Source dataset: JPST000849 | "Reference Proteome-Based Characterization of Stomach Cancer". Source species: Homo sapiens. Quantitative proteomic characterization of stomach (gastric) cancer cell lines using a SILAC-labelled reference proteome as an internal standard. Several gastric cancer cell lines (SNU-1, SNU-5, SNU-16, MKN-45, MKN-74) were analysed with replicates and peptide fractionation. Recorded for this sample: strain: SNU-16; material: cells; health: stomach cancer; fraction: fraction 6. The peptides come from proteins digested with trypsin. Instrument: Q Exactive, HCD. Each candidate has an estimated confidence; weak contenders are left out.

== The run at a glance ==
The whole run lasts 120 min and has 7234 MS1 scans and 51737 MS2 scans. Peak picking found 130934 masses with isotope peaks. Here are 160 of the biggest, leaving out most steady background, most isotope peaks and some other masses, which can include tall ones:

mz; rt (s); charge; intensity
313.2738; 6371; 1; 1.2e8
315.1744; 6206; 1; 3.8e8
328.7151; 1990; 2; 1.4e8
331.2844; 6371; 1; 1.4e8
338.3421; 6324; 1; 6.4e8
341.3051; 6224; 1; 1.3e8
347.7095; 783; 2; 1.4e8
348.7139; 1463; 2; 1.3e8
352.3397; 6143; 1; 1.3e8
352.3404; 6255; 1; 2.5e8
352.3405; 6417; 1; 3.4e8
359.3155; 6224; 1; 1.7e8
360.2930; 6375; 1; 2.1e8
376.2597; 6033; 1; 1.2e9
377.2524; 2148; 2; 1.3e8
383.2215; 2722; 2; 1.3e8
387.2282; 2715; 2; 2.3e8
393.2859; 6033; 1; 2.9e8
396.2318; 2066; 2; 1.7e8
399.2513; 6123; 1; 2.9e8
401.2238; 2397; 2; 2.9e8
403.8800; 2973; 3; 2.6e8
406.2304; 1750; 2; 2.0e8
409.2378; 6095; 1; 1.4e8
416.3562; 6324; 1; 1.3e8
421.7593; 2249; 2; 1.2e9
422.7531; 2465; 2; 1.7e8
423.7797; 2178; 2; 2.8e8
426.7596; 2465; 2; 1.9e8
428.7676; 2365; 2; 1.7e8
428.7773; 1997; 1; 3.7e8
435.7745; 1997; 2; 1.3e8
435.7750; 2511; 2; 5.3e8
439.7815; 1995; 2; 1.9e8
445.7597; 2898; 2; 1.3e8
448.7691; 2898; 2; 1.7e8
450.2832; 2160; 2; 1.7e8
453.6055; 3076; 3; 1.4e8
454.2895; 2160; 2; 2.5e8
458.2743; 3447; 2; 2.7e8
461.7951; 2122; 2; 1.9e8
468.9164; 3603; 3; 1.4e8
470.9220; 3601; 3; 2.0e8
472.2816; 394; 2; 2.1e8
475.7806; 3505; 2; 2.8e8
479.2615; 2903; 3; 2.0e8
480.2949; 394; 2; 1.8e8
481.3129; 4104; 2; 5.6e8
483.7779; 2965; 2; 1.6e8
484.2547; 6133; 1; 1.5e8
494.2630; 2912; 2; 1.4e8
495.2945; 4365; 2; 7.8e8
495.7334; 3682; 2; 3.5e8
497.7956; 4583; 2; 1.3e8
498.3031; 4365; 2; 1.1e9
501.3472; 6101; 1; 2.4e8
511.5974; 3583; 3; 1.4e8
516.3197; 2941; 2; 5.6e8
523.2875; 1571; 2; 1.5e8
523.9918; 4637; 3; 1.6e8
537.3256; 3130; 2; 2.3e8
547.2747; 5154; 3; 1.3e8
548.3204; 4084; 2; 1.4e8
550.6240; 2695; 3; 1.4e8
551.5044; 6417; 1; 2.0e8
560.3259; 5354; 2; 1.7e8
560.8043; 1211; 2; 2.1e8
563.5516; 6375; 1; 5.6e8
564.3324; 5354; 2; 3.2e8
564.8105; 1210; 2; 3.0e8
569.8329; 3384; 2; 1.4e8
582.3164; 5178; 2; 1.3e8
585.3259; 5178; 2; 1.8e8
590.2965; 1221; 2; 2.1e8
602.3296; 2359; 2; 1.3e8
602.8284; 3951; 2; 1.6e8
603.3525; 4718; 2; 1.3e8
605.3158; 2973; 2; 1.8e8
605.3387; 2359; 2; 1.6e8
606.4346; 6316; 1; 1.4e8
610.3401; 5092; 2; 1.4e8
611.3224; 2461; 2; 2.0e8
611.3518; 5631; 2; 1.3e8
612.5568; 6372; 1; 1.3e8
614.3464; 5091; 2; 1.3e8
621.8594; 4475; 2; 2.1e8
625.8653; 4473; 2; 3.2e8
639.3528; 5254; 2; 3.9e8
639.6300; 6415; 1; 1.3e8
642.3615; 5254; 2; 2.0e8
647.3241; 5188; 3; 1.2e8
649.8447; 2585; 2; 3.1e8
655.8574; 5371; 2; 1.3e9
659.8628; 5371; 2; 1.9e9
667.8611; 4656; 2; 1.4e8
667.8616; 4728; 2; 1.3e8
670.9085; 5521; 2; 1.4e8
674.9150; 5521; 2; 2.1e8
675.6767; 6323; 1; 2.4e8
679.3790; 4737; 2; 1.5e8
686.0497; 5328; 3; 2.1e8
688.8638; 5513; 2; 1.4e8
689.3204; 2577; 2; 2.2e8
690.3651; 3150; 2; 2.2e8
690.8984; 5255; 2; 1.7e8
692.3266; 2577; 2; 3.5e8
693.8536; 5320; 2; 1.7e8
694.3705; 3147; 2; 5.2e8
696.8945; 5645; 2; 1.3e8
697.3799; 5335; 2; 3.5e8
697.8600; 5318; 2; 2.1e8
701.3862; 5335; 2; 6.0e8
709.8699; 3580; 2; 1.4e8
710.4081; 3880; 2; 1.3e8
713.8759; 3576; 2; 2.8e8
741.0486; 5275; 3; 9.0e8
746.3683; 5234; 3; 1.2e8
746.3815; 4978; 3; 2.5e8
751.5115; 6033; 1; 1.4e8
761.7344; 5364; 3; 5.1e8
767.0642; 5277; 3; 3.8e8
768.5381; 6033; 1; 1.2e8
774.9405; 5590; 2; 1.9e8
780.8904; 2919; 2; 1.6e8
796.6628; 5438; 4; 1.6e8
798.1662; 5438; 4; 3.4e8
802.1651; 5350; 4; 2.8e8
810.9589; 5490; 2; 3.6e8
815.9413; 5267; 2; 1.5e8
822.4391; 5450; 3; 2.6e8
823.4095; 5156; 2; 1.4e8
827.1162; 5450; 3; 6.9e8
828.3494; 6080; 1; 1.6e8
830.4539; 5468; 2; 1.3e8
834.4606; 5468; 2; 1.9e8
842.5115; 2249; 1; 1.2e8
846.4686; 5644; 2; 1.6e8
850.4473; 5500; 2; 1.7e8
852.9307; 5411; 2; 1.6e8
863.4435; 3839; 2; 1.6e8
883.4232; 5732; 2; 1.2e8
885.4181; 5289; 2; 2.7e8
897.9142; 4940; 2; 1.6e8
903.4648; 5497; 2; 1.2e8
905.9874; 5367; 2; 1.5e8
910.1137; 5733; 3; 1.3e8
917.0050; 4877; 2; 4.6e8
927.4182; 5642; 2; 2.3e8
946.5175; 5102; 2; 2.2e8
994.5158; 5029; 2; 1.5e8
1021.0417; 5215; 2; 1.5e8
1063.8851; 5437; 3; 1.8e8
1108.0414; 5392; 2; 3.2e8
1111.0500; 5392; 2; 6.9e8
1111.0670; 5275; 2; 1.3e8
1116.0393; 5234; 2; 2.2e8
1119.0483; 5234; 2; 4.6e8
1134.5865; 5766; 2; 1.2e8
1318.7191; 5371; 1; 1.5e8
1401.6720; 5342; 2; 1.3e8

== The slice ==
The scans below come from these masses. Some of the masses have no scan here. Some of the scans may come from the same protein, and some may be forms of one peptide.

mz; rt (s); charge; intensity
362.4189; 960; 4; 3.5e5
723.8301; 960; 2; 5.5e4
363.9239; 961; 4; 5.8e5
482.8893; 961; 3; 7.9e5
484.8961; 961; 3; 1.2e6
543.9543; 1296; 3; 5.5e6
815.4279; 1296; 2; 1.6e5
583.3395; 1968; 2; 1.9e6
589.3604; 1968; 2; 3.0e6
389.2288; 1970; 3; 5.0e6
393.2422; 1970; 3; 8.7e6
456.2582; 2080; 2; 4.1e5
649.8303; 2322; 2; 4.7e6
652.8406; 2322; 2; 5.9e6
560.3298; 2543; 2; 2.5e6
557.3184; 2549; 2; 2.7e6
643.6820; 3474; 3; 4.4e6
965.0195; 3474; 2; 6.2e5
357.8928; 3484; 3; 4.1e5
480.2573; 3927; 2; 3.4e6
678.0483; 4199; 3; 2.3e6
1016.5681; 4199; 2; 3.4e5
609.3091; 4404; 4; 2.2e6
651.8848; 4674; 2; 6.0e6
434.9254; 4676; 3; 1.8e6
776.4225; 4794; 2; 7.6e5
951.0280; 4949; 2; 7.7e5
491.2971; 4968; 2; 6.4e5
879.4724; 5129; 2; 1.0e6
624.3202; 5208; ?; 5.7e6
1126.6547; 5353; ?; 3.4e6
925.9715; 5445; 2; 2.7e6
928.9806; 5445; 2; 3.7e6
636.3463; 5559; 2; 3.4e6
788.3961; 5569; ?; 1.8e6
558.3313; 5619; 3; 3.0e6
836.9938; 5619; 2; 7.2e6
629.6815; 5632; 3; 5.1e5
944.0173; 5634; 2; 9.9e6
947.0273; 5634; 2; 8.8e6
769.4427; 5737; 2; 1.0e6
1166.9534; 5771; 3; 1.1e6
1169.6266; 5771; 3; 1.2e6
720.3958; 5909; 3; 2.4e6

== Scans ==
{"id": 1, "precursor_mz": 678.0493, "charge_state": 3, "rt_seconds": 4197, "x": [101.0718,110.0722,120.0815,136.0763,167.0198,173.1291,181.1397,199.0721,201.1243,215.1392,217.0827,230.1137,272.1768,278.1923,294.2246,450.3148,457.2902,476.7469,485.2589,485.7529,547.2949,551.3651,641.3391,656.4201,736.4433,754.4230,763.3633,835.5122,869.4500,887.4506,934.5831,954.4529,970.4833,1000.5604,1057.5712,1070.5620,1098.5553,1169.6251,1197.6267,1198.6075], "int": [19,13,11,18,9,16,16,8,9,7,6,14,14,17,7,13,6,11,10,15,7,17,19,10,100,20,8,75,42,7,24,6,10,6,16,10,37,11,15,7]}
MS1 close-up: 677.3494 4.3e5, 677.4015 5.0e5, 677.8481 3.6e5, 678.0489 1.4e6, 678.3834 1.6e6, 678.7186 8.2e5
Annotated peaks:
181.1397 y1
294.2246 y2
450.3148 y4
551.3651 y5
736.4433 y7
835.5122 y8
934.5831 y9
641.3391 b5
754.4230 b6
869.4500 b7
485.7529 b8²⁺
1098.5553 b9
1197.6267 b10
476.7469 b8-H2O²⁺
1070.5620 a9
1169.6251 a10
199.0721 internal DT-H2O
217.0827 internal DT
230.1137 internal TQ
101.0718 immonium Q
136.0763 immonium Y
Possible identities:
- VR[Label:13C(6)]DTYLDTQVVGQTGVIR[Label:13C(6)] [99%]
Protein: Transcription elongation factor SPT5 (SUPT5H, O00267)

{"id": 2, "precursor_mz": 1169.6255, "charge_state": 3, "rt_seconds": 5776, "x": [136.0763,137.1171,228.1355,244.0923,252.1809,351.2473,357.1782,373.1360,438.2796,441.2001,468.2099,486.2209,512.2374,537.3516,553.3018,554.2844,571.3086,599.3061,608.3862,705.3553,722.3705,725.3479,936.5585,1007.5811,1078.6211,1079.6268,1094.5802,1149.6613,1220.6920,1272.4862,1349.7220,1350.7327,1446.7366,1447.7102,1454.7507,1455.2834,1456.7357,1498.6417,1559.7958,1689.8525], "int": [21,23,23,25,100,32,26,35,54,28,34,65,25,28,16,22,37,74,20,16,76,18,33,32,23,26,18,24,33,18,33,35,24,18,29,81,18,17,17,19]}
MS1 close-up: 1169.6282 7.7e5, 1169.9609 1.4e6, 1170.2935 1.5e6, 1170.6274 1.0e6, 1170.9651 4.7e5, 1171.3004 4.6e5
Annotated peaks:
252.1809 y2
351.2473 y3
438.2796 y4
537.3516 y5
608.3862 y6
936.5585 y9
1007.5811 y10
1078.6211 y11
1149.6613 y12
1220.6920 y13
1454.7507 y29²⁺
244.0923 b3
373.1360 b4
486.2209 b5
599.3061 b6
137.1171 y1-H2O
468.2099 b5-H2O
571.3086 a6
228.1355 internal NL
357.1782 internal NLE
512.2374 internal PPEST
1079.6268 y11 M+1
Possible identities:
- GGEELLPPESTPIPANLSQNLEAAAATQVAVSVPK[Label:13C(6)15N(2)] [90%]
Protein: Eukaryotic translation initiation factor 4 gamma 1 (EIF4G1, Q04637)

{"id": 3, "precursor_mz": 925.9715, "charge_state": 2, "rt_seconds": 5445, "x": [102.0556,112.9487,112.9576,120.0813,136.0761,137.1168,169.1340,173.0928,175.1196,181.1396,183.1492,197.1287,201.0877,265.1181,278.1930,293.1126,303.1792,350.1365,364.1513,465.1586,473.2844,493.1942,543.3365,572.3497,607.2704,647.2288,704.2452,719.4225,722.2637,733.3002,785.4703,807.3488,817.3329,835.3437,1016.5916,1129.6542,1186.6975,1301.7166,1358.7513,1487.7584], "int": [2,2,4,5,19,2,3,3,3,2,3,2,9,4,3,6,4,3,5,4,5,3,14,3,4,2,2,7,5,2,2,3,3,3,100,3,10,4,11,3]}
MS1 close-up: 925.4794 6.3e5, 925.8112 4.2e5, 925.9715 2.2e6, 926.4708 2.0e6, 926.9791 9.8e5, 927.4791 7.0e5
Annotated peaks:
175.1196 y1
303.1792 y3
473.2844 y5
572.3497 y6
719.4225 y7
1016.5916 y10
1186.6975 y12
1301.7166 y13
1358.7513 y14
201.0877 b2
364.1513 b3
493.1942 b4
722.2637 b7
835.3437 b8
647.2288 b6-H2O
817.3329 b8-H2O
173.0928 a2
807.3488 a8
265.1181 internal EY-CO
293.1126 internal EY
350.1365 internal YEG
102.0556 immonium E
120.0813 immonium F
136.0761 immonium Y
Possible identities:
- AEYEGDGIPTVFVAVAGR [99%]
Protein: Bifunctional phosphoribosylaminoimidazole carboxylase/phosphoribosylaminoimidazole succinocarboxamide synthetase (PAICS, P22234)

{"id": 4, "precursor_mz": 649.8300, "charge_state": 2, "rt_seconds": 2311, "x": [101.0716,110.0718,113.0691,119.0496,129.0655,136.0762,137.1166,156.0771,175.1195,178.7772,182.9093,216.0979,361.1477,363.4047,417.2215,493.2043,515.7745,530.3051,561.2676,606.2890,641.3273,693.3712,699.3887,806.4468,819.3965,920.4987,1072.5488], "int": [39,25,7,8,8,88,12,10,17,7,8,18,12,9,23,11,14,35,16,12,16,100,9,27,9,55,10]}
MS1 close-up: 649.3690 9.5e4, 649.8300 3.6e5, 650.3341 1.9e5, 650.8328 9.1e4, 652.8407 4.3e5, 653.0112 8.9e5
Annotated peaks:
175.1195 y1
417.2215 y3
530.3051 y4
693.3712 y5
806.4468 y6
920.4987 y7
493.2043 b4
606.2890 b5
361.1477 b3-H2O
216.0979 internal SQ
101.0716 immonium Q
136.0762 immonium Y
Possible identities:
- YSQNIYIQNR [99%]
Protein: Plakophilin-2 (PKP2, Q99959)

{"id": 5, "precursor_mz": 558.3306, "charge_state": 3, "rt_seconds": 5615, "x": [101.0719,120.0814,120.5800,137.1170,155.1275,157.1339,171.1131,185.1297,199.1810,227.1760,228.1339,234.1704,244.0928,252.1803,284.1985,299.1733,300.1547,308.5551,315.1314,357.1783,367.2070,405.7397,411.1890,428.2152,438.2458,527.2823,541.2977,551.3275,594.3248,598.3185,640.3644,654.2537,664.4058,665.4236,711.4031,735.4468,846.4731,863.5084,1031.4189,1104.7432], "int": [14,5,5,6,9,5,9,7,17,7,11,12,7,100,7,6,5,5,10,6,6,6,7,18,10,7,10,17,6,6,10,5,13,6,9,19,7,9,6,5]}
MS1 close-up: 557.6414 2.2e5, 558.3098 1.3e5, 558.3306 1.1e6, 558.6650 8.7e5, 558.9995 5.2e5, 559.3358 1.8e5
Annotated peaks:
155.1275 y1
252.1803 y2
367.2070 y3
438.2458 y4
551.3275 y5
664.4058 y6
735.4468 y7
863.5084 y8
228.1339 b2
357.1783 b3
428.2152 b4
541.2977 b5
640.3644 b6
711.4031 b7
137.1170 y1-H2O
234.1704 y2-H2O
846.4731 y8-NH3
411.1890 b4-NH3
157.1339 internal AI-CO
171.1131 internal VA
185.1297 internal AI
199.1810 internal II-CO
227.1760 internal II
244.0928 internal NE
284.1985 internal AIV
299.1733 internal AVQ
300.1547 internal IAD
315.1314 internal NEA
101.0719 immonium Q
Possible identities:
- INEAIVAVQAIIADPK[Label:13C(6)15N(2)] [99%]
Protein: RNA transcription, translation and transport factor protein (RTRAF, Q9Y224)

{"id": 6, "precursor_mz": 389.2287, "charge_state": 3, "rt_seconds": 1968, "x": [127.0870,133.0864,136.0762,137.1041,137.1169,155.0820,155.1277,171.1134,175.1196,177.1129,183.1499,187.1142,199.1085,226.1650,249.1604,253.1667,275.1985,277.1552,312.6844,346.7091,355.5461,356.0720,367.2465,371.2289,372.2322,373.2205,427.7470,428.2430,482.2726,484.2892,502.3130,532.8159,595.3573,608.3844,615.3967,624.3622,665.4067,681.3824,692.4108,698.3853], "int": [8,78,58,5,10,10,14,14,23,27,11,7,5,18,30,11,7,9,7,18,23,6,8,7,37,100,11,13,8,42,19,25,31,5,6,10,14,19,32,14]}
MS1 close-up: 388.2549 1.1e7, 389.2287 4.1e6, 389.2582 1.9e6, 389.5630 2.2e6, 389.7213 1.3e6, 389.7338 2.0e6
Annotated peaks:
175.1196 y1
373.2205 y3
187.1142 y3²⁺
698.3853 y6
427.7470 y7²⁺
484.2892 y8²⁺
532.8159 y9²⁺
355.5461 y9³⁺
199.1085 b2
171.1134 a2
367.2465 internal PLR
482.2726 internal RPLD
692.4108 internal PLRPLD
Possible identities:
- TPLRPLDPTR [99%]
Protein: Eukaryotic translation initiation factor 4 gamma 1 (EIF4G1, Q04637)

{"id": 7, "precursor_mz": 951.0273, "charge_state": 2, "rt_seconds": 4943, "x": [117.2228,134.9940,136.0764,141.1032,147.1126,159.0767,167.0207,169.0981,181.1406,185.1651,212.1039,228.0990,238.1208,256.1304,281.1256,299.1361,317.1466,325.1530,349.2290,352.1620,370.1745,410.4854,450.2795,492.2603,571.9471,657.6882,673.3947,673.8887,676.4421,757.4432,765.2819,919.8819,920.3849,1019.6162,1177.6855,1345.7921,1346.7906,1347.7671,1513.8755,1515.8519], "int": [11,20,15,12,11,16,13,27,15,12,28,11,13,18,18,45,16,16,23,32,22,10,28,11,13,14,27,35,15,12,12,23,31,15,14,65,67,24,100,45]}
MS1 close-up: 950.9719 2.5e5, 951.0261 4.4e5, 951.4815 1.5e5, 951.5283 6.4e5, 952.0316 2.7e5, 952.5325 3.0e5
Annotated peaks:
181.1406 y1
349.2290 y3
450.2795 y4
676.4421 y6
1019.6162 y9
1177.6855 y11
1345.7921 y13
673.3947 y13²⁺
1513.8755 y15
757.4432 y15²⁺
159.0767 b2
317.1466 b4
212.1039 b3-H2O
299.1361 b4-H2O
370.1745 b5-H2O
141.1032 internal AP-CO
169.0981 internal AP
238.1208 internal SAP-H2O
256.1304 internal SAP
1346.7906 y13 M+1
Possible identities:
- ASASAPAPASATEILLTPAR[Label:13C(6)] [99%]
Protein: Integral membrane protein 2C (ITM2C, Q9NQX7)

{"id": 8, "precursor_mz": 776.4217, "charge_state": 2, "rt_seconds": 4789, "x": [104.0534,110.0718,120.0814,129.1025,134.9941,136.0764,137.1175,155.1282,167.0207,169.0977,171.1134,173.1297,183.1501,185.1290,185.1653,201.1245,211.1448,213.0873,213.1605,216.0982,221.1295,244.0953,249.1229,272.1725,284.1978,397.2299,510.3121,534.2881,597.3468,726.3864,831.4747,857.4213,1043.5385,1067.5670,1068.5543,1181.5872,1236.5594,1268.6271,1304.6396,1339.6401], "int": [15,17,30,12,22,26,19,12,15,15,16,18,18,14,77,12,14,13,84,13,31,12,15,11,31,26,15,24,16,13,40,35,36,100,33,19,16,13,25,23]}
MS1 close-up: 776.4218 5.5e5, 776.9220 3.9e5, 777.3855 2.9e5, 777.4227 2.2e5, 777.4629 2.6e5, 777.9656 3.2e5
Annotated peaks:
155.1282 y1
397.2299 y4
510.3121 y5
597.3468 y6
726.3864 y7
857.4213 y8
1067.5670 y10
534.2881 y10²⁺
1268.6271 y12
213.1605 b2
284.1978 b3
137.1175 y1-H2O
185.1653 a2
171.1134 internal IG
173.1297 internal SI-CO
183.1501 internal PI-CO
185.1290 internal LA
201.1245 internal SI
211.1448 internal PI
104.0534 immonium M
Possible identities:
- VLASNPIMESIGNAK[Label:13C(6)15N(2)] [99%]
Protein: Unconventional myosin-Va (MYO5A, Q9Y4I1)

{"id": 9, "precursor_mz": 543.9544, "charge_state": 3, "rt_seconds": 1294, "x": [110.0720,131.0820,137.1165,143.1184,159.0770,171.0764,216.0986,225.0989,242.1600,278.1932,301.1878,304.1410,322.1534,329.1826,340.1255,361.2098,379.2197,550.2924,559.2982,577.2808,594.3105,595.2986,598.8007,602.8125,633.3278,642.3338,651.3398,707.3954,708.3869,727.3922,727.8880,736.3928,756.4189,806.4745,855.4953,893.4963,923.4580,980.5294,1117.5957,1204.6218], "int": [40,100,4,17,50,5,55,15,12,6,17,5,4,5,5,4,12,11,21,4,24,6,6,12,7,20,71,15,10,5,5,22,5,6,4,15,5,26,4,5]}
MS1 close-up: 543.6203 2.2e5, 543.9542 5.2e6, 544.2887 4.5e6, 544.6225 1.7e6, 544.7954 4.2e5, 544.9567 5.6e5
Annotated peaks:
242.1600 y2
379.2197 y3
594.3105 y5
707.3954 y6
893.4963 y8
980.5294 y9
1117.5957 y10
559.2982 y10²⁺
1204.6218 y11
602.8125 y11²⁺
651.3398 y12²⁺
736.3928 y14²⁺
159.0770 b2
216.0986 b3
329.1826 b4
923.4580 b10
137.1165 y1-H2O
361.2098 y3-H2O
577.2808 y5-NH3
550.2924 y10-H2O²⁺
642.3338 y12-H2O²⁺
727.3922 y14-H2O²⁺
131.0820 a2
301.1878 a4
225.0989 internal SH
304.1410 internal PSH-H2O
322.1534 internal PSH
110.0720 immonium H
727.8880 y14-H2O²⁺ M+1
Possible identities:
- SAGLPSHSSVISQHSK[Label:13C(6)15N(2)] [99%]
Protein: Alpha-ketoglutarate dehydrogenase component 4 (KGD4, P82909)

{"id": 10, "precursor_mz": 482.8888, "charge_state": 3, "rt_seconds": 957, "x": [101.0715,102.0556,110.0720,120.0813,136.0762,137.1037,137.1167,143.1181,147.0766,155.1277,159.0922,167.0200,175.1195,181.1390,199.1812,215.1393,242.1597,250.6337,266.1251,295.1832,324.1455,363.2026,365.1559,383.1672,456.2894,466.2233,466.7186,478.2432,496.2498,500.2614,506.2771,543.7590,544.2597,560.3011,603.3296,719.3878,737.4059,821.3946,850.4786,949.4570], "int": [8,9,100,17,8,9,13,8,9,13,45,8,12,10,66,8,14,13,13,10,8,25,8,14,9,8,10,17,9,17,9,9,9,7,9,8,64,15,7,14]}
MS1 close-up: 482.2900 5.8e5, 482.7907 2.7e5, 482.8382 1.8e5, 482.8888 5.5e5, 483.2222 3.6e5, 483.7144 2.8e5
Annotated peaks:
175.1195 y1
363.2026 y3
500.2614 y4
250.6337 y4²⁺
821.3946 y7
949.4570 y8
543.7590 y9²⁺
466.2233 y8-H2O²⁺
466.7186 y8-NH3²⁺
147.0766 a2
266.1251 internal HQ
324.1455 internal WH
101.0715 immonium Q
110.0720 immonium H
120.0813 immonium F
159.0922 immonium W
544.2597 y9²⁺ M+1
Possible identities:
- SSWHQSSFHSTR [99%]
Protein: Plakophilin-2 (PKP2, Q99959)

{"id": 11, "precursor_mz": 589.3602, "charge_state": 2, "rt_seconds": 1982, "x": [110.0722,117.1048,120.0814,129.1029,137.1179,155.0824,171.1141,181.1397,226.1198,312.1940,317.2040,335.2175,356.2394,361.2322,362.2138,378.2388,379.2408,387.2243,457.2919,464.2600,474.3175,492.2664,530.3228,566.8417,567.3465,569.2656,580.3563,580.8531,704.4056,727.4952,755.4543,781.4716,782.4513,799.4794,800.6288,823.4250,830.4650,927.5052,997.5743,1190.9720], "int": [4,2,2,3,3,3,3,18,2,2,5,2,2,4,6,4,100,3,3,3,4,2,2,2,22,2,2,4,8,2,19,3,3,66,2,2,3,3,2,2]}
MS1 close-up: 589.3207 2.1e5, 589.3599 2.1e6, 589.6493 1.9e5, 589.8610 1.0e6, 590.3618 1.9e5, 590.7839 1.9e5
Annotated peaks:
181.1397 y1
379.2408 y3
704.4056 y6
312.1940 b3
474.3175 b4
799.4794 b7
997.5743 b9
361.2322 y3-H2O
362.2138 y3-NH3
530.3228 y9-NH3²⁺
457.2919 b4-NH3
781.4716 b7-H2O
782.4513 b7-NH3
171.1141 a2
580.3563 precursor-H2O²⁺
Possible identities:
- TPLR[Label:13C(6)]PLDPTR[Label:13C(6)] [75%]
Protein: Eukaryotic translation initiation factor 4 gamma 1 (EIF4G1, Q04637), if the peptide is right

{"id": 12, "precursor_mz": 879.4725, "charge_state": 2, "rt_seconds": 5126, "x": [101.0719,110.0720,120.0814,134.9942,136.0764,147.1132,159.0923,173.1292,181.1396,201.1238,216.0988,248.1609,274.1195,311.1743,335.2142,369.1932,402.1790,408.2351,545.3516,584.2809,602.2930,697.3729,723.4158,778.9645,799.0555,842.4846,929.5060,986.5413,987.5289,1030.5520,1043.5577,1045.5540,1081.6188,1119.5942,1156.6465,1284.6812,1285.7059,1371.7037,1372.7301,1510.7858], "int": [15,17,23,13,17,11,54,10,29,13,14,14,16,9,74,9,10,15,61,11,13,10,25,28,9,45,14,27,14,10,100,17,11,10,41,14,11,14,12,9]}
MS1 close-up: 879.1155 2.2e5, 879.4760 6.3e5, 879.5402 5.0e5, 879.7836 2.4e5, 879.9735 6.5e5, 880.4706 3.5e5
Annotated peaks:
181.1396 y1
335.2142 y3
545.3516 y5
842.4846 y8
929.5060 y9
986.5413 y10
1043.5577 y11
1156.6465 y12
201.1238 b2
602.2930 b5
369.1932 b3-H2O
584.2809 b5-H2O
697.3729 b6-H2O
173.1292 a2
216.0988 internal SQ
274.1195 internal SW
402.1790 internal WSQ
101.0719 immonium Q
159.0923 immonium W
Possible identities:
- LSWSQLGGSPAEPIPGR[Label:13C(6)] [99%]
Protein: Basal cell adhesion molecule (BCAM, P50895)

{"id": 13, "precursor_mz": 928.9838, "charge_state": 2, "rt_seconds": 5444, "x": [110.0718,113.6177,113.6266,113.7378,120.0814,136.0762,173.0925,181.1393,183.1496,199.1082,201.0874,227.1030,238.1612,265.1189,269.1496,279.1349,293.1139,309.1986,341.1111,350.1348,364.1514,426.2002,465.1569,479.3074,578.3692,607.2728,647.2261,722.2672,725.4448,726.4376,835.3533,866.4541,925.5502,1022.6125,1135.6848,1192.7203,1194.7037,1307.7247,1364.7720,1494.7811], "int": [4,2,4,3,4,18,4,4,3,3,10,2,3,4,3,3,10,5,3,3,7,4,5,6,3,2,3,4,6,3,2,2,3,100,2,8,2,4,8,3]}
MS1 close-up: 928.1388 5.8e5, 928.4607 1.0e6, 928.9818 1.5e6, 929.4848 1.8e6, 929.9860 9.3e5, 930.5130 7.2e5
Compared with scan 3, the neutral mass is about 6.02 Da heavier. Recurring here: that scan's b2, b3, b7 and b8. Shifted by that mass: scan 3's y1 to 181.1393, y3 to 309.1986, y5 to 479.3074, y6 to 578.3692, y7 to 725.4448.
Annotated peaks:
181.1393 y1
238.1612 y2
309.1986 y3
479.3074 y5
578.3692 y6
725.4448 y7
925.5502 y9
1022.6125 y10
1135.6848 y11
1192.7203 y12
1307.7247 y13
1364.7720 y14
201.0874 b2
364.1514 b3
722.2672 b7
835.3533 b8
647.2261 b6-H2O
173.0925 a2
199.1082 internal PT
265.1189 internal EY-CO
293.1139 internal EY
350.1348 internal YEG
120.0814 immonium F
136.0762 immonium Y
Possible identities:
- AEYEGDGIPTVFVAVAGR[Label:13C(6)] [99%]
Protein: Bifunctional phosphoribosylaminoimidazole carboxylase/phosphoribosylaminoimidazole succinocarboxamide synthetase (PAICS, P22234)

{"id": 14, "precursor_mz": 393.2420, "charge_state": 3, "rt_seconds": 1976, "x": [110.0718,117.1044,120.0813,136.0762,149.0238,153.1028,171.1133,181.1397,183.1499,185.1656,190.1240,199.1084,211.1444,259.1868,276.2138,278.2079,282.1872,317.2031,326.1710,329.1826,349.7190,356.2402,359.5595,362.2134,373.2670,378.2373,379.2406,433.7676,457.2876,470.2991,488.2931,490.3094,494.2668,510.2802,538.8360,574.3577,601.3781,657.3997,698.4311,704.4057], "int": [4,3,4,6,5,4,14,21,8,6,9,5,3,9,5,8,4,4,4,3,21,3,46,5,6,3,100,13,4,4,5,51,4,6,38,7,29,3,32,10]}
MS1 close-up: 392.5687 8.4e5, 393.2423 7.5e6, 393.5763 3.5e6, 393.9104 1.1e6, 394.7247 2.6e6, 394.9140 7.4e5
Compared with scan 6, the neutral mass is about 12.04 Da heavier. The peaks in common include that scan's b2. Shifted by that mass, divided by the ion's charge: scan 6's y7²⁺ to 433.7676, y8²⁺ to 490.3094, y9²⁺ to 538.8360, y9³⁺ to 359.5595.
Annotated peaks:
181.1397 y1
282.1872 y2
379.2406 y3
190.1240 y3²⁺
494.2668 y4
704.4057 y6
433.7676 y7²⁺
490.3094 y8²⁺
538.8360 y9²⁺
359.5595 y9³⁺
199.1084 b2
362.2134 y3-NH3
457.2876 b4-NH3
171.1133 a2
183.1499 internal PL-CO
211.1444 internal PL
276.2138 internal LR[Label:13C(6)]
326.1710 internal PLD
373.2670 internal PLR[Label:13C(6)]
488.2931 internal R[Label:13C(6)]PLD
698.4311 internal PLR[Label:13C(6)]PLD
Possible identities:
- TPLR[Label:13C(6)]PLDPTR[Label:13C(6)] [99%]
Protein: Eukaryotic translation initiation factor 4 gamma 1 (EIF4G1, Q04637)

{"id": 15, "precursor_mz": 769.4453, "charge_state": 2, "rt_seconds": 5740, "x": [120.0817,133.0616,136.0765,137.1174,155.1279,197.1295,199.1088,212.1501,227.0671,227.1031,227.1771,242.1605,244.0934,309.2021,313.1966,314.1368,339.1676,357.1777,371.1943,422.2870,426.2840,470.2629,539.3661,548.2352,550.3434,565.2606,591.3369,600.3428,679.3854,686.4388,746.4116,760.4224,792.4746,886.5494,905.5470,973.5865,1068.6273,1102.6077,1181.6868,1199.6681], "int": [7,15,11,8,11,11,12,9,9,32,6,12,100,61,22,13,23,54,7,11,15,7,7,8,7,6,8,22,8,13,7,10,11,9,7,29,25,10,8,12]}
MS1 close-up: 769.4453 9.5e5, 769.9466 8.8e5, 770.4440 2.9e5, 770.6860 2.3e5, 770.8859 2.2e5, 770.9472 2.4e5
Annotated peaks:
155.1279 y1
212.1501 y2
309.2021 y3
422.2870 y4
550.3434 y5
679.3854 y6
792.4746 y7
905.5470 y8
1068.6273 y9
244.0934 b2
357.1777 b3
470.2629 b4
746.4116 b6
137.1174 y1-H2O
227.0671 b2-NH3
339.1676 b3-H2O
227.1771 internal LI
371.1943 internal LEQ
136.0765 immonium Y
Possible identities:
- DQLIYLLEQLPGK[Label:13C(6)15N(2)] [99%]
Protein: Vacuolar protein sorting-associated protein 33B (VPS33B, Q9H267)

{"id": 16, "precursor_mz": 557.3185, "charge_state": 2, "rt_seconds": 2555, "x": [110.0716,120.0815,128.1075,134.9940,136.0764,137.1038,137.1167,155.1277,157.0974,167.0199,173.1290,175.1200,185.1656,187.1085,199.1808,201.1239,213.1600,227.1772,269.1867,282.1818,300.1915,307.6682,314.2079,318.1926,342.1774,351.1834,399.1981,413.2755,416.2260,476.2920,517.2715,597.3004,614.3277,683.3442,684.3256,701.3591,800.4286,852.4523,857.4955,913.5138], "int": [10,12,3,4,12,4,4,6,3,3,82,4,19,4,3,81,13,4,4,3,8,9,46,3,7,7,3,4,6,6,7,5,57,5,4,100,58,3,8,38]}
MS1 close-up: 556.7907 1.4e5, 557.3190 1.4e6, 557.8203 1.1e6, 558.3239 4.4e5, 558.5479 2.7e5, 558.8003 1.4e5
Annotated peaks:
175.1200 y1
416.2260 y4
517.2715 y5
614.3277 y6
307.6682 y6²⁺
701.3591 y7
351.1834 y7²⁺
800.4286 y8
913.5138 y9
201.1239 b2
314.2079 b3
413.2755 b4
342.1774 y3-NH3
399.1981 y4-NH3
597.3004 y6-NH3
683.3442 y7-H2O
173.1290 a2
185.1656 internal LV-CO
187.1085 internal VS
199.1808 internal IL-CO
213.1600 internal LV
227.1772 internal IL
282.1818 internal LVS-H2O
300.1915 internal LVS
Possible identities:
- SILVSPTGPSR [99%]
Protein: Ribosomal RNA processing protein 1 homolog B (RRP1B, Q14684)

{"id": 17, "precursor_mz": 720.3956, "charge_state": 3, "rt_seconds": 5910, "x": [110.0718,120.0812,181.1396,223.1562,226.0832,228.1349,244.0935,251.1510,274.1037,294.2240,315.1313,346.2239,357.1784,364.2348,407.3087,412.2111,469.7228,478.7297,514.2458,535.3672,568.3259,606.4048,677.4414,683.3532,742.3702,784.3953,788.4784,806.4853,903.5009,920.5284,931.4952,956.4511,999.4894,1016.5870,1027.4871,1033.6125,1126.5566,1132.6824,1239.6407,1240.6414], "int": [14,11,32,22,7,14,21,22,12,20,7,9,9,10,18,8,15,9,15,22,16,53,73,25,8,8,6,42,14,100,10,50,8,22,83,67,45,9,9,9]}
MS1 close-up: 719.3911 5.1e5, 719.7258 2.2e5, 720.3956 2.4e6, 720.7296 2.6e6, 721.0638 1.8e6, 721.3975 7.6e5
Annotated peaks:
181.1396 y1
294.2240 y2
407.3087 y3
535.3672 y4
606.4048 y5
677.4414 y6
806.4853 y7
920.5284 y8
1033.6125 y9
1132.6824 y10
251.1510 b2
364.2348 b3
568.3259 b5
683.3532 b6
784.3953 b7
956.4511 b9
478.7297 b9²⁺
1027.4871 b10
514.2458 b10²⁺
1126.5566 b11
1239.6407 b12
788.4784 y7-H2O
903.5009 y8-NH3
1016.5870 y9-NH3
346.2239 b3-H2O
412.2111 b8-H2O²⁺
469.7228 b9-H2O²⁺
223.1562 a2
999.4894 a10
226.0832 internal NE-H2O
228.1349 internal LN
244.0935 internal NE
274.1037 internal DTG
315.1313 internal NEA
357.1784 internal LNE
110.0718 immonium H
120.0812 immonium F
1240.6414 b12 M+1
Possible identities:
- HILGFDTGDAVLNEAAQILR[Label:13C(6)] [99%]
Protein: RNA transcription, translation and transport factor protein (RTRAF, Q9Y224)

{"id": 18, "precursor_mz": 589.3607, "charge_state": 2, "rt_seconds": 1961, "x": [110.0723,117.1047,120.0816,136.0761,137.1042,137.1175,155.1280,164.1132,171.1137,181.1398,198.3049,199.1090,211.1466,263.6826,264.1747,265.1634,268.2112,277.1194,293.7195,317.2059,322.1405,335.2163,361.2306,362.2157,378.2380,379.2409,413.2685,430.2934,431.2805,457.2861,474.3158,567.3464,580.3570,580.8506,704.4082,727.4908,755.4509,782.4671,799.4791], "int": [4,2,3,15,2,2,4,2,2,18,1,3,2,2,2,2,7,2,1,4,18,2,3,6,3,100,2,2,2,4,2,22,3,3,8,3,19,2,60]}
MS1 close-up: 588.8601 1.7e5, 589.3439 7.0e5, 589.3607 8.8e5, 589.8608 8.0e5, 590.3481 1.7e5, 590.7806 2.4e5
The same neutral mass as scan 14, at another charge and at about the same time. Shared peaks include that scan's b2, y1, y3 and y6.
Annotated peaks:
181.1398 y1
379.2409 y3
704.4082 y6
199.1090 b2
474.3158 b4
799.4791 b7
164.1132 y1-NH3
264.1747 y2-H2O
265.1634 y2-NH3
361.2306 y3-H2O
362.2157 y3-NH3
457.2861 b4-NH3
171.1137 a2
580.3570 precursor-H2O²⁺
580.8506 precursor-NH3²⁺
211.1466 internal PL
Possible identities:
- TPLR[Label:13C(6)]PLDPTR[Label:13C(6)] [70%]
Protein: Eukaryotic translation initiation factor 4 gamma 1 (EIF4G1, Q04637), if the peptide is right

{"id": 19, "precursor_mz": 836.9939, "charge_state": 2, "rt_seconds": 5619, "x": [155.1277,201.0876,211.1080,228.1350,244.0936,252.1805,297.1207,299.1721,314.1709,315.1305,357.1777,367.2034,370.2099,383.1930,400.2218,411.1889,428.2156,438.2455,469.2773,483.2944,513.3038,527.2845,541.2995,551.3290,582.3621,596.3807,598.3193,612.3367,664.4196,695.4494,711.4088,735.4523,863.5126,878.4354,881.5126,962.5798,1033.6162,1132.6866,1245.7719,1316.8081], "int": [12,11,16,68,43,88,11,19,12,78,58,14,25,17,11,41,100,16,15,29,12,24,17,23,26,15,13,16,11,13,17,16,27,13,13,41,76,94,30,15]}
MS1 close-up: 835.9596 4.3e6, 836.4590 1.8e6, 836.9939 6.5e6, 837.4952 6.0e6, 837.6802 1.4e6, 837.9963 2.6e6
The same neutral mass as scan 5, at another charge and at about the same time. The peaks in common include that scan's b7, y1, y2, y4, y5, y6, y7 and y8.
Annotated peaks:
155.1277 y1
252.1805 y2
438.2455 y4
551.3290 y5
664.4196 y6
735.4523 y7
863.5126 y8
962.5798 y9
1033.6162 y10
1132.6866 y11
1245.7719 y12
1316.8081 y13
228.1350 b2
357.1777 b3
428.2156 b4
541.2995 b5
711.4088 b7
211.1080 b2-NH3
411.1889 b4-NH3
400.2218 a4
513.3038 a5
201.0876 internal EA
244.0936 internal NE
297.1207 internal NEA-H2O
299.1721 internal AVQ
314.1709 internal EAI
315.1305 internal NEA
370.2099 internal AVQA
Possible identities:
- INEAIVAVQAIIADPK[Label:13C(6)15N(2)] [99%]
Protein: RNA transcription, translation and transport factor protein (RTRAF, Q9Y224)

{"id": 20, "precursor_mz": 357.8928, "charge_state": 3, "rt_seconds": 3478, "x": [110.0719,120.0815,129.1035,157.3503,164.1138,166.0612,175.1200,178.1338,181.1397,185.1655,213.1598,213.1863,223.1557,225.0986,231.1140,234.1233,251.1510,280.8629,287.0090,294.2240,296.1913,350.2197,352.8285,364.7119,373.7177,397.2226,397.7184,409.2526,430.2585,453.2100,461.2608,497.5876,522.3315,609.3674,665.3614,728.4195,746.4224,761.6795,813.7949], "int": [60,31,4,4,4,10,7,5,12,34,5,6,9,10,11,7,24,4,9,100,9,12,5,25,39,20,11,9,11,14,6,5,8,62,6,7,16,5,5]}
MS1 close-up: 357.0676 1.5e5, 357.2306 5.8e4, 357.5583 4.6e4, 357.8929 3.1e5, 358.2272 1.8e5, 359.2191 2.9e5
Annotated peaks:
181.1397 y1
294.2240 y2
409.2526 y3
522.3315 y4
609.3674 y5
746.4224 y6
373.7177 y6²⁺
430.2585 y7²⁺
213.1598 b2
164.1138 y1-NH3
728.4195 y6-H2O
364.7119 y6-H2O²⁺
185.1655 a2
223.1557 internal LH-CO
225.0986 internal HS
251.1510 internal LH
350.2197 internal VLH
453.2100 internal HSLD
110.0719 immonium H
Possible identities:
- IVLHSLDLR[Label:13C(6)] [99%]
Protein: tRNA (guanine(26)-N(2))-dimethyltransferase (TRMT1, Q9NXH9)

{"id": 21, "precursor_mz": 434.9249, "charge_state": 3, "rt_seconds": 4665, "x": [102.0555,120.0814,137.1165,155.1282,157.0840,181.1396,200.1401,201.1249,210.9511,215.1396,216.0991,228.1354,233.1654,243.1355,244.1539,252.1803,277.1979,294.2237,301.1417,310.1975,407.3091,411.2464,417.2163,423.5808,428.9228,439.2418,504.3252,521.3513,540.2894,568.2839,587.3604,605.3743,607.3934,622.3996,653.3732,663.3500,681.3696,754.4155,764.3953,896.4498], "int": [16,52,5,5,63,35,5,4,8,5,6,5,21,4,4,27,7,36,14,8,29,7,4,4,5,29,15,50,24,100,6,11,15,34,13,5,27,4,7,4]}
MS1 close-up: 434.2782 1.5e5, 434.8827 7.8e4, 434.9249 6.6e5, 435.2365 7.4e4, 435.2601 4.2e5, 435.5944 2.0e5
Annotated peaks:
181.1396 y1
294.2237 y2
407.3091 y3
521.3513 y4
622.3996 y5
310.1975 b2
439.2418 b3
568.2839 b4
681.3696 b5
277.1979 y2-NH3
504.3252 y4-NH3
605.3743 y5-NH3
411.2464 a3
540.2894 a4
653.3732 a5
428.9228 precursor-H2O³⁺
200.1401 internal NL-CO
215.1396 internal LT
216.0991 internal TN
228.1354 internal NL
243.1355 internal EL
102.0555 immonium E
120.0814 immonium F
Possible identities:
- R[Label:13C(6)]FEELTNLIR[Label:13C(6)] [99%]
Protein: Eukaryotic translation initiation factor 3 subunit C-like protein (EIF3CL, B5ME19) (or a close relative)

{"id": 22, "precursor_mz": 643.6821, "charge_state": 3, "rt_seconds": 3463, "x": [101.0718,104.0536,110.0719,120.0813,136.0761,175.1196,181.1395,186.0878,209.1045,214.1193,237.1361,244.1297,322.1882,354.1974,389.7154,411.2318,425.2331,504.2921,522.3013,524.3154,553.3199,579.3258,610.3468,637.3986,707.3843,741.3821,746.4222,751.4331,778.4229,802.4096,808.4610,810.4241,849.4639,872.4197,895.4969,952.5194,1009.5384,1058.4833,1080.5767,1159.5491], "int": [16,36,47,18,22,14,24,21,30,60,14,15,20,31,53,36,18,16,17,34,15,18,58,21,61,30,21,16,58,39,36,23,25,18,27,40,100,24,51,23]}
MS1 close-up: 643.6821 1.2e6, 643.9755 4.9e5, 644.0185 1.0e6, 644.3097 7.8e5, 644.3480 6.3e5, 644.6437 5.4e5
Annotated peaks:
181.1395 y1
411.2318 y3
524.3154 y4
637.3986 y5
808.4610 y7
895.4969 y8
952.5194 y9
1009.5384 y10
1080.5767 y11
209.1045 b2
322.1882 b3
522.3013 b5
579.3258 b6
707.3843 b7
354.1974 b7²⁺
778.4229 b8
389.7154 b8²⁺
849.4639 b9
425.2331 b9²⁺
810.4241 b18²⁺
504.2921 b5-H2O
186.0878 internal GQ
214.1193 internal AAA
101.0718 immonium Q
110.0719 immonium H
Possible identities:
- AHLTVGQAAAGGSGNLLTER[Label:13C(6)] [99%]
Protein: Plakophilin-2 (PKP2, Q99959)

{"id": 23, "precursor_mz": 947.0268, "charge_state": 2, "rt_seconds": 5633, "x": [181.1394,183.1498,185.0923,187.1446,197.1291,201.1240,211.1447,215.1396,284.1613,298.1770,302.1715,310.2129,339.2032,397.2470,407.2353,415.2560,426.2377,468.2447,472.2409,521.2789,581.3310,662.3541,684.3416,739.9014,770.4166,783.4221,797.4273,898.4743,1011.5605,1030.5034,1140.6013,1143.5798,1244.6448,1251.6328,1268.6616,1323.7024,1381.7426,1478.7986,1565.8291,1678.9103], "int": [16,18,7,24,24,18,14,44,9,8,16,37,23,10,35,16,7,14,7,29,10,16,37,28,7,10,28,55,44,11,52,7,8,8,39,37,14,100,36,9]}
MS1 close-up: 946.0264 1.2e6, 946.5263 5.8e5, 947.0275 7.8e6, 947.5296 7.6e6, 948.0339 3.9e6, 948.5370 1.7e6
Annotated peaks:
181.1394 y1
407.2353 y3
521.2789 y4
684.3416 y5
797.4273 y6
898.4743 y7
1011.5605 y8
1140.6013 y9
1268.6616 y10
1381.7426 y11
1478.7986 y12
739.9014 y12²⁺
1565.8291 y13
783.4221 y13²⁺
1678.9103 y14
215.1396 b2
415.2560 b4
1251.6328 y10-NH3
197.1291 b2-H2O
310.2129 b3-H2O
397.2470 b4-H2O
187.1446 a2
183.1498 internal PL-CO
185.0923 internal SP
201.1240 internal IS
211.1447 internal PL
284.1613 internal TIS-H2O
298.1770 internal ISP
302.1715 internal TIS
339.2032 internal PLQ
426.2377 internal SPLQ
468.2447 internal PLQE
472.2409 internal QELT
581.3310 internal PLQEL
Possible identities:
- ITISPLQELTLYNPER[Label:13C(6)] [99%]
Protein: Insulin-like growth factor 2 mRNA-binding protein 3 (IGF2BP3, O00425)

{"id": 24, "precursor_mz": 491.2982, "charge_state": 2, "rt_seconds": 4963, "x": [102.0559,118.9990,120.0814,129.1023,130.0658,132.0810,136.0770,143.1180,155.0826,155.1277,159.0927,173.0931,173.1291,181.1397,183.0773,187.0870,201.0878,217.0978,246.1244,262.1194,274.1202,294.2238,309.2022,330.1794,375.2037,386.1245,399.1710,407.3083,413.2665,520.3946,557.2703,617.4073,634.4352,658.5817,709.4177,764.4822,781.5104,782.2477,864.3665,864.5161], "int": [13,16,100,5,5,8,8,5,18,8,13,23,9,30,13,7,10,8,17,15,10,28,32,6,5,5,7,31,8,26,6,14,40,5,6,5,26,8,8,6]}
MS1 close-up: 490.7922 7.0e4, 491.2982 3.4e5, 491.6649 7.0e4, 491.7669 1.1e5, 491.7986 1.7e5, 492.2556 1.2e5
Annotated peaks:
181.1397 y1
294.2238 y2
407.3083 y3
520.3946 y4
634.4352 y5
781.5104 y6
201.0878 b2
617.4073 y5-NH3
764.4822 y6-NH3
183.0773 b2-H2O
557.2703 b5-H2O
102.0559 a1
173.0931 a2
262.1194 internal FN
375.2037 internal FNL
120.0814 immonium F
Possible identities:
- EAFNLLLR[Label:13C(6)] [99%]
Protein: Dehydrogenase/reductase SDR family member 13 (DHRS13, Q6UX07)

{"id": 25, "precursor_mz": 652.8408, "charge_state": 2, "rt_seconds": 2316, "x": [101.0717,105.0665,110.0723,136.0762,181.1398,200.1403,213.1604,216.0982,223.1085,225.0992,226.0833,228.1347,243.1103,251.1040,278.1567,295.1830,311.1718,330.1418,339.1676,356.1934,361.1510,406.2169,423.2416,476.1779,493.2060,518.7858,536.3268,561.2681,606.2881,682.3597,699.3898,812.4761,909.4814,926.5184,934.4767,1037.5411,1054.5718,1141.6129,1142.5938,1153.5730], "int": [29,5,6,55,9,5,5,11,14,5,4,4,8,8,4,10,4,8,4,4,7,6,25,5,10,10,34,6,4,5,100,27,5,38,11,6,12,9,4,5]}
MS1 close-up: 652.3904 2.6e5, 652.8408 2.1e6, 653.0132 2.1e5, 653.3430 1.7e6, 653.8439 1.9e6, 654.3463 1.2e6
Compared with scan 4, this peptide measures about 6.02 Da heavier. Recurring here: scan 4's b4 and b5. Shifted by that mass: that scan's y1 to 181.1398, y3 to 423.2416, y4 to 536.3268, y5 to 699.3898, y6 to 812.4761.
Annotated peaks:
181.1398 y1
295.1830 y2
423.2416 y3
536.3268 y4
699.3898 y5
812.4761 y6
926.5184 y7
1054.5718 y8
1141.6129 y9
251.1040 b2
493.2060 b4
606.2881 b5
278.1567 y2-NH3
406.2169 y3-NH3
682.3597 y5-NH3
1037.5411 y8-NH3
361.1510 b3-H2O
476.1779 b4-NH3
223.1085 a2
200.1403 internal NI-CO
216.0982 internal SQ
228.1347 internal NI
243.1103 internal QN
330.1418 internal SQN
356.1934 internal QNI
101.0717 immonium Q
136.0762 immonium Y
Possible identities:
- YSQNIYIQNR[Label:13C(6)] [99%]
Protein: Plakophilin-2 (PKP2, Q99959)

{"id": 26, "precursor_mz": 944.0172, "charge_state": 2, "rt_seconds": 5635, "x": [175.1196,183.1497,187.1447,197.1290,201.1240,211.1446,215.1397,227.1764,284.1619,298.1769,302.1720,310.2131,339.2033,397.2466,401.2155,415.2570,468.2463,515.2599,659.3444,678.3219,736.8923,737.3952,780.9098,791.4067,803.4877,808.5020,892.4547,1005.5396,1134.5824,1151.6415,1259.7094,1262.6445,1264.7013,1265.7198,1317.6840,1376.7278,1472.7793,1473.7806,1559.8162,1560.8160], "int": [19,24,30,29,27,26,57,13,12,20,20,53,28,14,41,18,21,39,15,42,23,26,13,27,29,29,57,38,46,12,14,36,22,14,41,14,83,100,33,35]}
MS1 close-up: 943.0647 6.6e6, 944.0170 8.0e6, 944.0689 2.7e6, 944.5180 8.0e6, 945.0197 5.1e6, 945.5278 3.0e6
Against scan 23, this peptide measures about 6.02 Da lighter. Recurring here: that scan's b2 and b4. Shifted by that mass: that scan's y1 to 175.1196, y3 to 401.2155, y4 to 515.2599, y5 to 678.3219, y6 to 791.4067.
Annotated peaks:
175.1196 y1
401.2155 y3
515.2599 y4
678.3219 y5
791.4067 y6
892.4547 y7
1005.5396 y8
1134.5824 y9
1262.6445 y10
1472.7793 y12
736.8923 y12²⁺
1559.8162 y13
215.1397 b2
415.2570 b4
197.1290 b2-H2O
310.2131 b3-H2O
397.2466 b4-H2O
187.1447 a2
183.1497 internal PL-CO
201.1240 internal IS
211.1446 internal PL
284.1619 internal TIS-H2O
298.1769 internal ISP
302.1720 internal TIS
339.2033 internal PLQ
468.2463 internal PLQE
737.3952 y12²⁺ M+1
1473.7806 y12 M+1
1560.8160 y13 M+1
Possible identities:
- ITISPLQELTLYNPER [99%]
Protein: Insulin-like growth factor 2 mRNA-binding protein 3 (IGF2BP3, O00425)

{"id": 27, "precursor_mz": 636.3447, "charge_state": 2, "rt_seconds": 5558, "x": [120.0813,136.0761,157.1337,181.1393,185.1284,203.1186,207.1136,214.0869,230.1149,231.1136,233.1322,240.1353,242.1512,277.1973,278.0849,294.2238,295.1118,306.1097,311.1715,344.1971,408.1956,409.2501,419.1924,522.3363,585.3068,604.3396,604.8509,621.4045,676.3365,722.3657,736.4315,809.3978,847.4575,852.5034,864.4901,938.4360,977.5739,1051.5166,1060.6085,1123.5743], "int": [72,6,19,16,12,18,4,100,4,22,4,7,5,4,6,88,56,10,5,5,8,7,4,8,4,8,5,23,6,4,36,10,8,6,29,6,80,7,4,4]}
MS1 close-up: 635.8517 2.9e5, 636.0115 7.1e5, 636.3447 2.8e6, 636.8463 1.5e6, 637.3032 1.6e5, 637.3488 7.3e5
Annotated peaks:
181.1393 y1
294.2238 y2
409.2501 y3
522.3363 y4
621.4045 y5
736.4315 y6
864.4901 y7
977.5739 y8
295.1118 b2
408.1956 b3
277.1973 y2-NH3
847.4575 y7-NH3
1060.6085 y9-CH4SO
231.1136 b2-CH4SO
344.1971 b3-CH4SO
604.3396 precursor-CH4SO²⁺
242.1512 internal LQ
120.0813 immonium F
Possible identities:
- FM[Oxidation]LQDVLDLR[Label:13C(6)] [85%]
- FM[Oxidation]LQDVIDLR[Label:13C(6)] [10%]
These differ only by I and L, which have the same mass.
Protein: Eukaryotic translation initiation factor 4 gamma 1 (EIF4G1, Q04637) (or a close relative)

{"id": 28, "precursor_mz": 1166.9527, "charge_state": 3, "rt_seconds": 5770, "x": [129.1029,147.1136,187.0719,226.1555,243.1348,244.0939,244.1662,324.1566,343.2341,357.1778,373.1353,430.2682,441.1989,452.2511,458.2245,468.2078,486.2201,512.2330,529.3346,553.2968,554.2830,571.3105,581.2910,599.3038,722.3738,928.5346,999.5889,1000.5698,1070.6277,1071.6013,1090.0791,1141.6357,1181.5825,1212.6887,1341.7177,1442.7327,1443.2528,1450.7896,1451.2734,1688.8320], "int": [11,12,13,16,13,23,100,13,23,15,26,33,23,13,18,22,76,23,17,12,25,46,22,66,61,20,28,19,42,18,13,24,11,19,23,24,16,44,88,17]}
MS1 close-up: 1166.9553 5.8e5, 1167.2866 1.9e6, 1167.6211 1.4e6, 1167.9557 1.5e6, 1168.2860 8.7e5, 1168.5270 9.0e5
Compared with scan 2, this peptide measures about 8.02 Da lighter. The peaks in common include that scan's b3, b4, b5 and b6. Shifted by that mass: that scan's y2 to 244.1662, y3 to 343.2341, y4 to 430.2682, y5 to 529.3346, y9 to 928.5346.
Annotated peaks:
147.1136 y1
244.1662 y2
343.2341 y3
430.2682 y4
529.3346 y5
928.5346 y9
999.5889 y10
1070.6277 y11
1141.6357 y12
1212.6887 y13
1341.7177 y14
1090.0791 y22²⁺
1450.7896 y29²⁺
244.0939 b3
373.1353 b4
486.2201 b5
599.3038 b6
129.1029 y1-H2O
226.1555 y2-H2O
468.2078 b5-H2O
581.2910 b6-H2O
458.2245 a5
571.3105 a6
187.0719 internal GE
243.1348 internal EL
324.1566 internal PPE
357.1778 internal NLE
512.2330 internal PPEST
Possible identities:
- GGEELLPPESTPIPANLSQNLEAAAATQVAVSVPK [90%]
Protein: Eukaryotic translation initiation factor 4 gamma 1 (EIF4G1, Q04637)

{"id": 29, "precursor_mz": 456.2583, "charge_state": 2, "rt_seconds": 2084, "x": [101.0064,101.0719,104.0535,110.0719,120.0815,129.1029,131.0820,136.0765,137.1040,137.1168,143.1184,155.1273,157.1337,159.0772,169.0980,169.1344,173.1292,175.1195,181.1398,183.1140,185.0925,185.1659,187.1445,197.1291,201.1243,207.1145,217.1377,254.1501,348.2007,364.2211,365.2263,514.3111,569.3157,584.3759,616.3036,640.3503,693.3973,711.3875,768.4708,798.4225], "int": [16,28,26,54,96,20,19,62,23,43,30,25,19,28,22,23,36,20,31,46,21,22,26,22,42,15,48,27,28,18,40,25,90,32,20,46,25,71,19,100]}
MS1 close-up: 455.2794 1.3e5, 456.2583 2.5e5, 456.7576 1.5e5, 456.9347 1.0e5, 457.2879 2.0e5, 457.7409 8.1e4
Annotated peaks:
181.1398 y1
365.2263 y3
569.3157 y5
640.3503 y6
711.3875 y7
798.4225 y8
201.1243 b2
348.2007 y3-NH3
183.1140 b2-H2O
254.1501 b3-H2O
173.1292 a2
131.0820 internal SA-CO
159.0772 internal SA
185.0925 internal PS
120.0815 immonium F
Possible identities:
- ISAAGFPSR[Label:13C(6)] [99%]
Protein: Unconventional myosin-Va (MYO5A, Q9Y4I1)

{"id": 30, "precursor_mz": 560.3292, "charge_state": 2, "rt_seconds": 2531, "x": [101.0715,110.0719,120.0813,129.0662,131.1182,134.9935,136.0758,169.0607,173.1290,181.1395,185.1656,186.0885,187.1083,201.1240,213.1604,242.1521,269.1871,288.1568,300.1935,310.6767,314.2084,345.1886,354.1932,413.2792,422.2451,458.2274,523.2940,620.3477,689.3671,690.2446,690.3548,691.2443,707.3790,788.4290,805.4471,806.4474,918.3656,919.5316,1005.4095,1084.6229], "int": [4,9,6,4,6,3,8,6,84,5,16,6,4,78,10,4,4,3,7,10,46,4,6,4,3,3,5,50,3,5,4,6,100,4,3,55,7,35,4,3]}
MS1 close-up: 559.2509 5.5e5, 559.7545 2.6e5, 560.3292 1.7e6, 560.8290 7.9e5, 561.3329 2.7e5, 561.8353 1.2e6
Against scan 16, the neutral mass is about 6.02 Da heavier. Shared peaks include scan 16's b2, b3 and b4. Shifted by that mass, divided by the ion's charge: that scan's y1 to 181.1395, y4 to 422.2451, y5 to 523.2940, y6 to 620.3477, y6²⁺ to 310.6767.
Annotated peaks:
181.1395 y1
422.2451 y4
523.2940 y5
620.3477 y6
310.6767 y6²⁺
707.3790 y7
354.1932 y7²⁺
806.4474 y8
919.5316 y9
201.1240 b2
314.2084 b3
413.2792 b4
689.3671 y7-H2O
690.3548 y7-NH3
345.1886 y7-H2O²⁺
173.1290 a2
185.1656 internal LV-CO
187.1083 internal VS
213.1604 internal LV
300.1935 internal LVS
Possible identities:
- SILVSPTGPSR[Label:13C(6)] [99%]
Protein: Ribosomal RNA processing protein 1 homolog B (RRP1B, Q14684)

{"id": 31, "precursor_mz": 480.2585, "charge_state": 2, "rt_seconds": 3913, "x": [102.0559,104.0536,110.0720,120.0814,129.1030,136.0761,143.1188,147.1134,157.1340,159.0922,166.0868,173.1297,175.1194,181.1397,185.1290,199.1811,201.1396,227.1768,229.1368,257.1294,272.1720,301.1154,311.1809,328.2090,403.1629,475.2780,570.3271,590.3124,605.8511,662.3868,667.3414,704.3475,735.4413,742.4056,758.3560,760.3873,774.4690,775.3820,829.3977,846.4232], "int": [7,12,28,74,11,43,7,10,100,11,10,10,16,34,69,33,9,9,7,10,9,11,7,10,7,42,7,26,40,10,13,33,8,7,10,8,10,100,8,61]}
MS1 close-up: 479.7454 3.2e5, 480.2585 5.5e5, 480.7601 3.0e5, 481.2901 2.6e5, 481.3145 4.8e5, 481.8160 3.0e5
Annotated peaks:
181.1397 y1
328.2090 y2
475.2780 y3
704.3475 y5
775.3820 y6
846.4232 y7
185.1290 b2
311.1809 y2-NH3
758.3560 y6-NH3
829.3977 y7-NH3
157.1340 a2
301.1154 internal AND
120.0814 immonium F
Possible identities:
- LAANDFFR[Label:13C(6)] [99%]
Protein: Mitochondrial glutamate carrier 1 (SLC25A22, Q9H936) (or a close relative)

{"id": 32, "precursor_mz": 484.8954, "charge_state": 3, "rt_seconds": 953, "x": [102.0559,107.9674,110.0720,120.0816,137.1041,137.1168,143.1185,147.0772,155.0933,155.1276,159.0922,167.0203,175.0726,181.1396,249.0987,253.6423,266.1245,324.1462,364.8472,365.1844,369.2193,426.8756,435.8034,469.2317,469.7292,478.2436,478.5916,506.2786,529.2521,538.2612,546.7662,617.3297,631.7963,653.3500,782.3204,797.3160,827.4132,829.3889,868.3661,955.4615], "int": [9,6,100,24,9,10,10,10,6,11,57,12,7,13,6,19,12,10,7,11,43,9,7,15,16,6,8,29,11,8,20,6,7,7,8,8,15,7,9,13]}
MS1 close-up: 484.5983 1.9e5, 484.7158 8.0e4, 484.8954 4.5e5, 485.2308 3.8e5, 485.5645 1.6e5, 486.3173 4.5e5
Relative to scan 10, the neutral mass is about 6.02 Da heavier. Shifted by that mass, divided by the ion's charge: scan 10's y1 to 181.1396, y3 to 369.2193, y4 to 506.2786, y4²⁺ to 253.6423, y7 to 827.4132.
Annotated peaks:
181.1396 y1
369.2193 y3
506.2786 y4
253.6423 y4²⁺
653.3500 y5
827.4132 y7
955.4615 y8
478.2436 y8²⁺
546.7662 y9²⁺
364.8472 y9³⁺
426.8756 y10³⁺
175.0726 b2
469.2317 y8-H2O²⁺
469.7292 y8-NH3²⁺
538.2612 y9-NH3²⁺
782.3204 b7-H2O
147.0772 a2
266.1245 internal HQ
324.1462 internal WH
110.0720 immonium H
120.0816 immonium F
159.0922 immonium W
Possible identities:
- SSWHQSSFHSTR[Label:13C(6)] [99%]
Protein: Plakophilin-2 (PKP2, Q99959)

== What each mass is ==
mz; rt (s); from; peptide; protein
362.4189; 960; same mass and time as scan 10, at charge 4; SSWHQSSFHSTR; PKP2
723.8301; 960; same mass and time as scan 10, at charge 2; SSWHQSSFHSTR; PKP2
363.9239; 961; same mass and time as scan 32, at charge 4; SSWHQSSFHSTR[Label:13C(6)]; PKP2
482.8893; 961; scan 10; SSWHQSSFHSTR; PKP2
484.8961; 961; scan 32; SSWHQSSFHSTR[Label:13C(6)]; PKP2
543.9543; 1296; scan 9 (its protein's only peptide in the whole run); SAGLPSHSSVISQHSK[Label:13C(6)15N(2)]; KGD4 (rests on one peptide)
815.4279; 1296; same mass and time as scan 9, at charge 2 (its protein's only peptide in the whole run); SAGLPSHSSVISQHSK[Label:13C(6)15N(2)]; KGD4 (rests on one peptide)
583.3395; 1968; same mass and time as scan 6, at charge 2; TPLRPLDPTR; EIF4G1
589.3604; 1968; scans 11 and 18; TPLR[Label:13C(6)]PLDPTR[Label:13C(6)] (uncertain); EIF4G1, if the peptide is right
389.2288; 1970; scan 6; TPLRPLDPTR; EIF4G1
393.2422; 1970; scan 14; TPLR[Label:13C(6)]PLDPTR[Label:13C(6)]; EIF4G1
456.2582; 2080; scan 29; ISAAGFPSR[Label:13C(6)]; MYO5A
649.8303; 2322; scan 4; YSQNIYIQNR; PKP2
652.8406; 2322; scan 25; YSQNIYIQNR[Label:13C(6)]; PKP2
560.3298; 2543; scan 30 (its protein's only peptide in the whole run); SILVSPTGPSR[Label:13C(6)]; RRP1B (rests on one peptide)
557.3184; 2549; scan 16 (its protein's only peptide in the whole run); SILVSPTGPSR; RRP1B (rests on one peptide)
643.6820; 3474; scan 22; AHLTVGQAAAGGSGNLLTER[Label:13C(6)]; PKP2
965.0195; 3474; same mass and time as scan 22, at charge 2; AHLTVGQAAAGGSGNLLTER[Label:13C(6)]; PKP2
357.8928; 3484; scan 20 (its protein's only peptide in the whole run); IVLHSLDLR[Label:13C(6)]; TRMT1 (rests on one peptide)
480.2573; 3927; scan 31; LAANDFFR[Label:13C(6)]; SLC25A22 (or a close relative)
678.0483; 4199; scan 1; VR[Label:13C(6)]DTYLDTQVVGQTGVIR[Label:13C(6)]; SUPT5H
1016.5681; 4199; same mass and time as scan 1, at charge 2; VR[Label:13C(6)]DTYLDTQVVGQTGVIR[Label:13C(6)]; SUPT5H
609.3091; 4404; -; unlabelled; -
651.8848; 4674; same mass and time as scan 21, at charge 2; R[Label:13C(6)]FEELTNLIR[Label:13C(6)]; EIF3CL (or a close relative)
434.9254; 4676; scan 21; R[Label:13C(6)]FEELTNLIR[Label:13C(6)]; EIF3CL (or a close relative)
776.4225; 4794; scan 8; VLASNPIMESIGNAK[Label:13C(6)15N(2)]; MYO5A
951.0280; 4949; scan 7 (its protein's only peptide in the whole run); ASASAPAPASATEILLTPAR[Label:13C(6)]; ITM2C (rests on one peptide)
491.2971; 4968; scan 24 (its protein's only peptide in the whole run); EAFNLLLR[Label:13C(6)]; DHRS13 (rests on one peptide)
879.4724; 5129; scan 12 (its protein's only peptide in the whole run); LSWSQLGGSPAEPIPGR[Label:13C(6)]; BCAM (rests on one peptide)
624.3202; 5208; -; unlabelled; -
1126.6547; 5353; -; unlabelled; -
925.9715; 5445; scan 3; AEYEGDGIPTVFVAVAGR; PAICS
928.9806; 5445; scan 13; AEYEGDGIPTVFVAVAGR[Label:13C(6)]; PAICS
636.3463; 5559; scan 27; FM[Oxidation]LQDVLDLR[Label:13C(6)]; EIF4G1 (or a close relative)
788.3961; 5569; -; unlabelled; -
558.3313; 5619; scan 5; INEAIVAVQAIIADPK[Label:13C(6)15N(2)]; RTRAF
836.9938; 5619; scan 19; INEAIVAVQAIIADPK[Label:13C(6)15N(2)]; RTRAF
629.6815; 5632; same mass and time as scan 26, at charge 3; ITISPLQELTLYNPER; IGF2BP3
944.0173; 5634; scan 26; ITISPLQELTLYNPER; IGF2BP3
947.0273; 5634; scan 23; ITISPLQELTLYNPER[Label:13C(6)]; IGF2BP3
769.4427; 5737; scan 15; DQLIYLLEQLPGK[Label:13C(6)15N(2)]; VPS33B
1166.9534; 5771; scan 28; GGEELLPPESTPIPANLSQNLEAAAATQVAVSVPK; EIF4G1
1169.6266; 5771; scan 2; GGEELLPPESTPIPANLSQNLEAAAATQVAVSVPK[Label:13C(6)15N(2)]; EIF4G1
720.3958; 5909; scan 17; HILGFDTGDAVLNEAAQILR[Label:13C(6)]; RTRAF

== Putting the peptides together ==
- Scans 2, 6, 14, 27 and 28: 3 peptides of Eukaryotic translation initiation factor 4 gamma 1 (EIF4G1, Q04637). These scans cover residues 479-513, 647-656 and 977-986 of its 1599 residues. 1 of the peptides could also come from a close relative. Scans 11 and 18 may belong here too.
- Scans 4, 10, 22, 25 and 32: 3 peptides of Plakophilin-2 (PKP2, Q99959). These scans cover residues 288-299, 317-336 and 626-635 of its 881 residues.
- Scans 5, 17 and 19: 2 peptides of RNA transcription, translation and transport factor protein (RTRAF, Q9Y224). These scans cover residues 186-205 and 219-234 of its 244 residues.
- Scans 8 and 29: 2 peptides of Unconventional myosin-Va (MYO5A, Q9Y4I1). These scans cover residues 196-210 and 692-700 of its 1855 residues.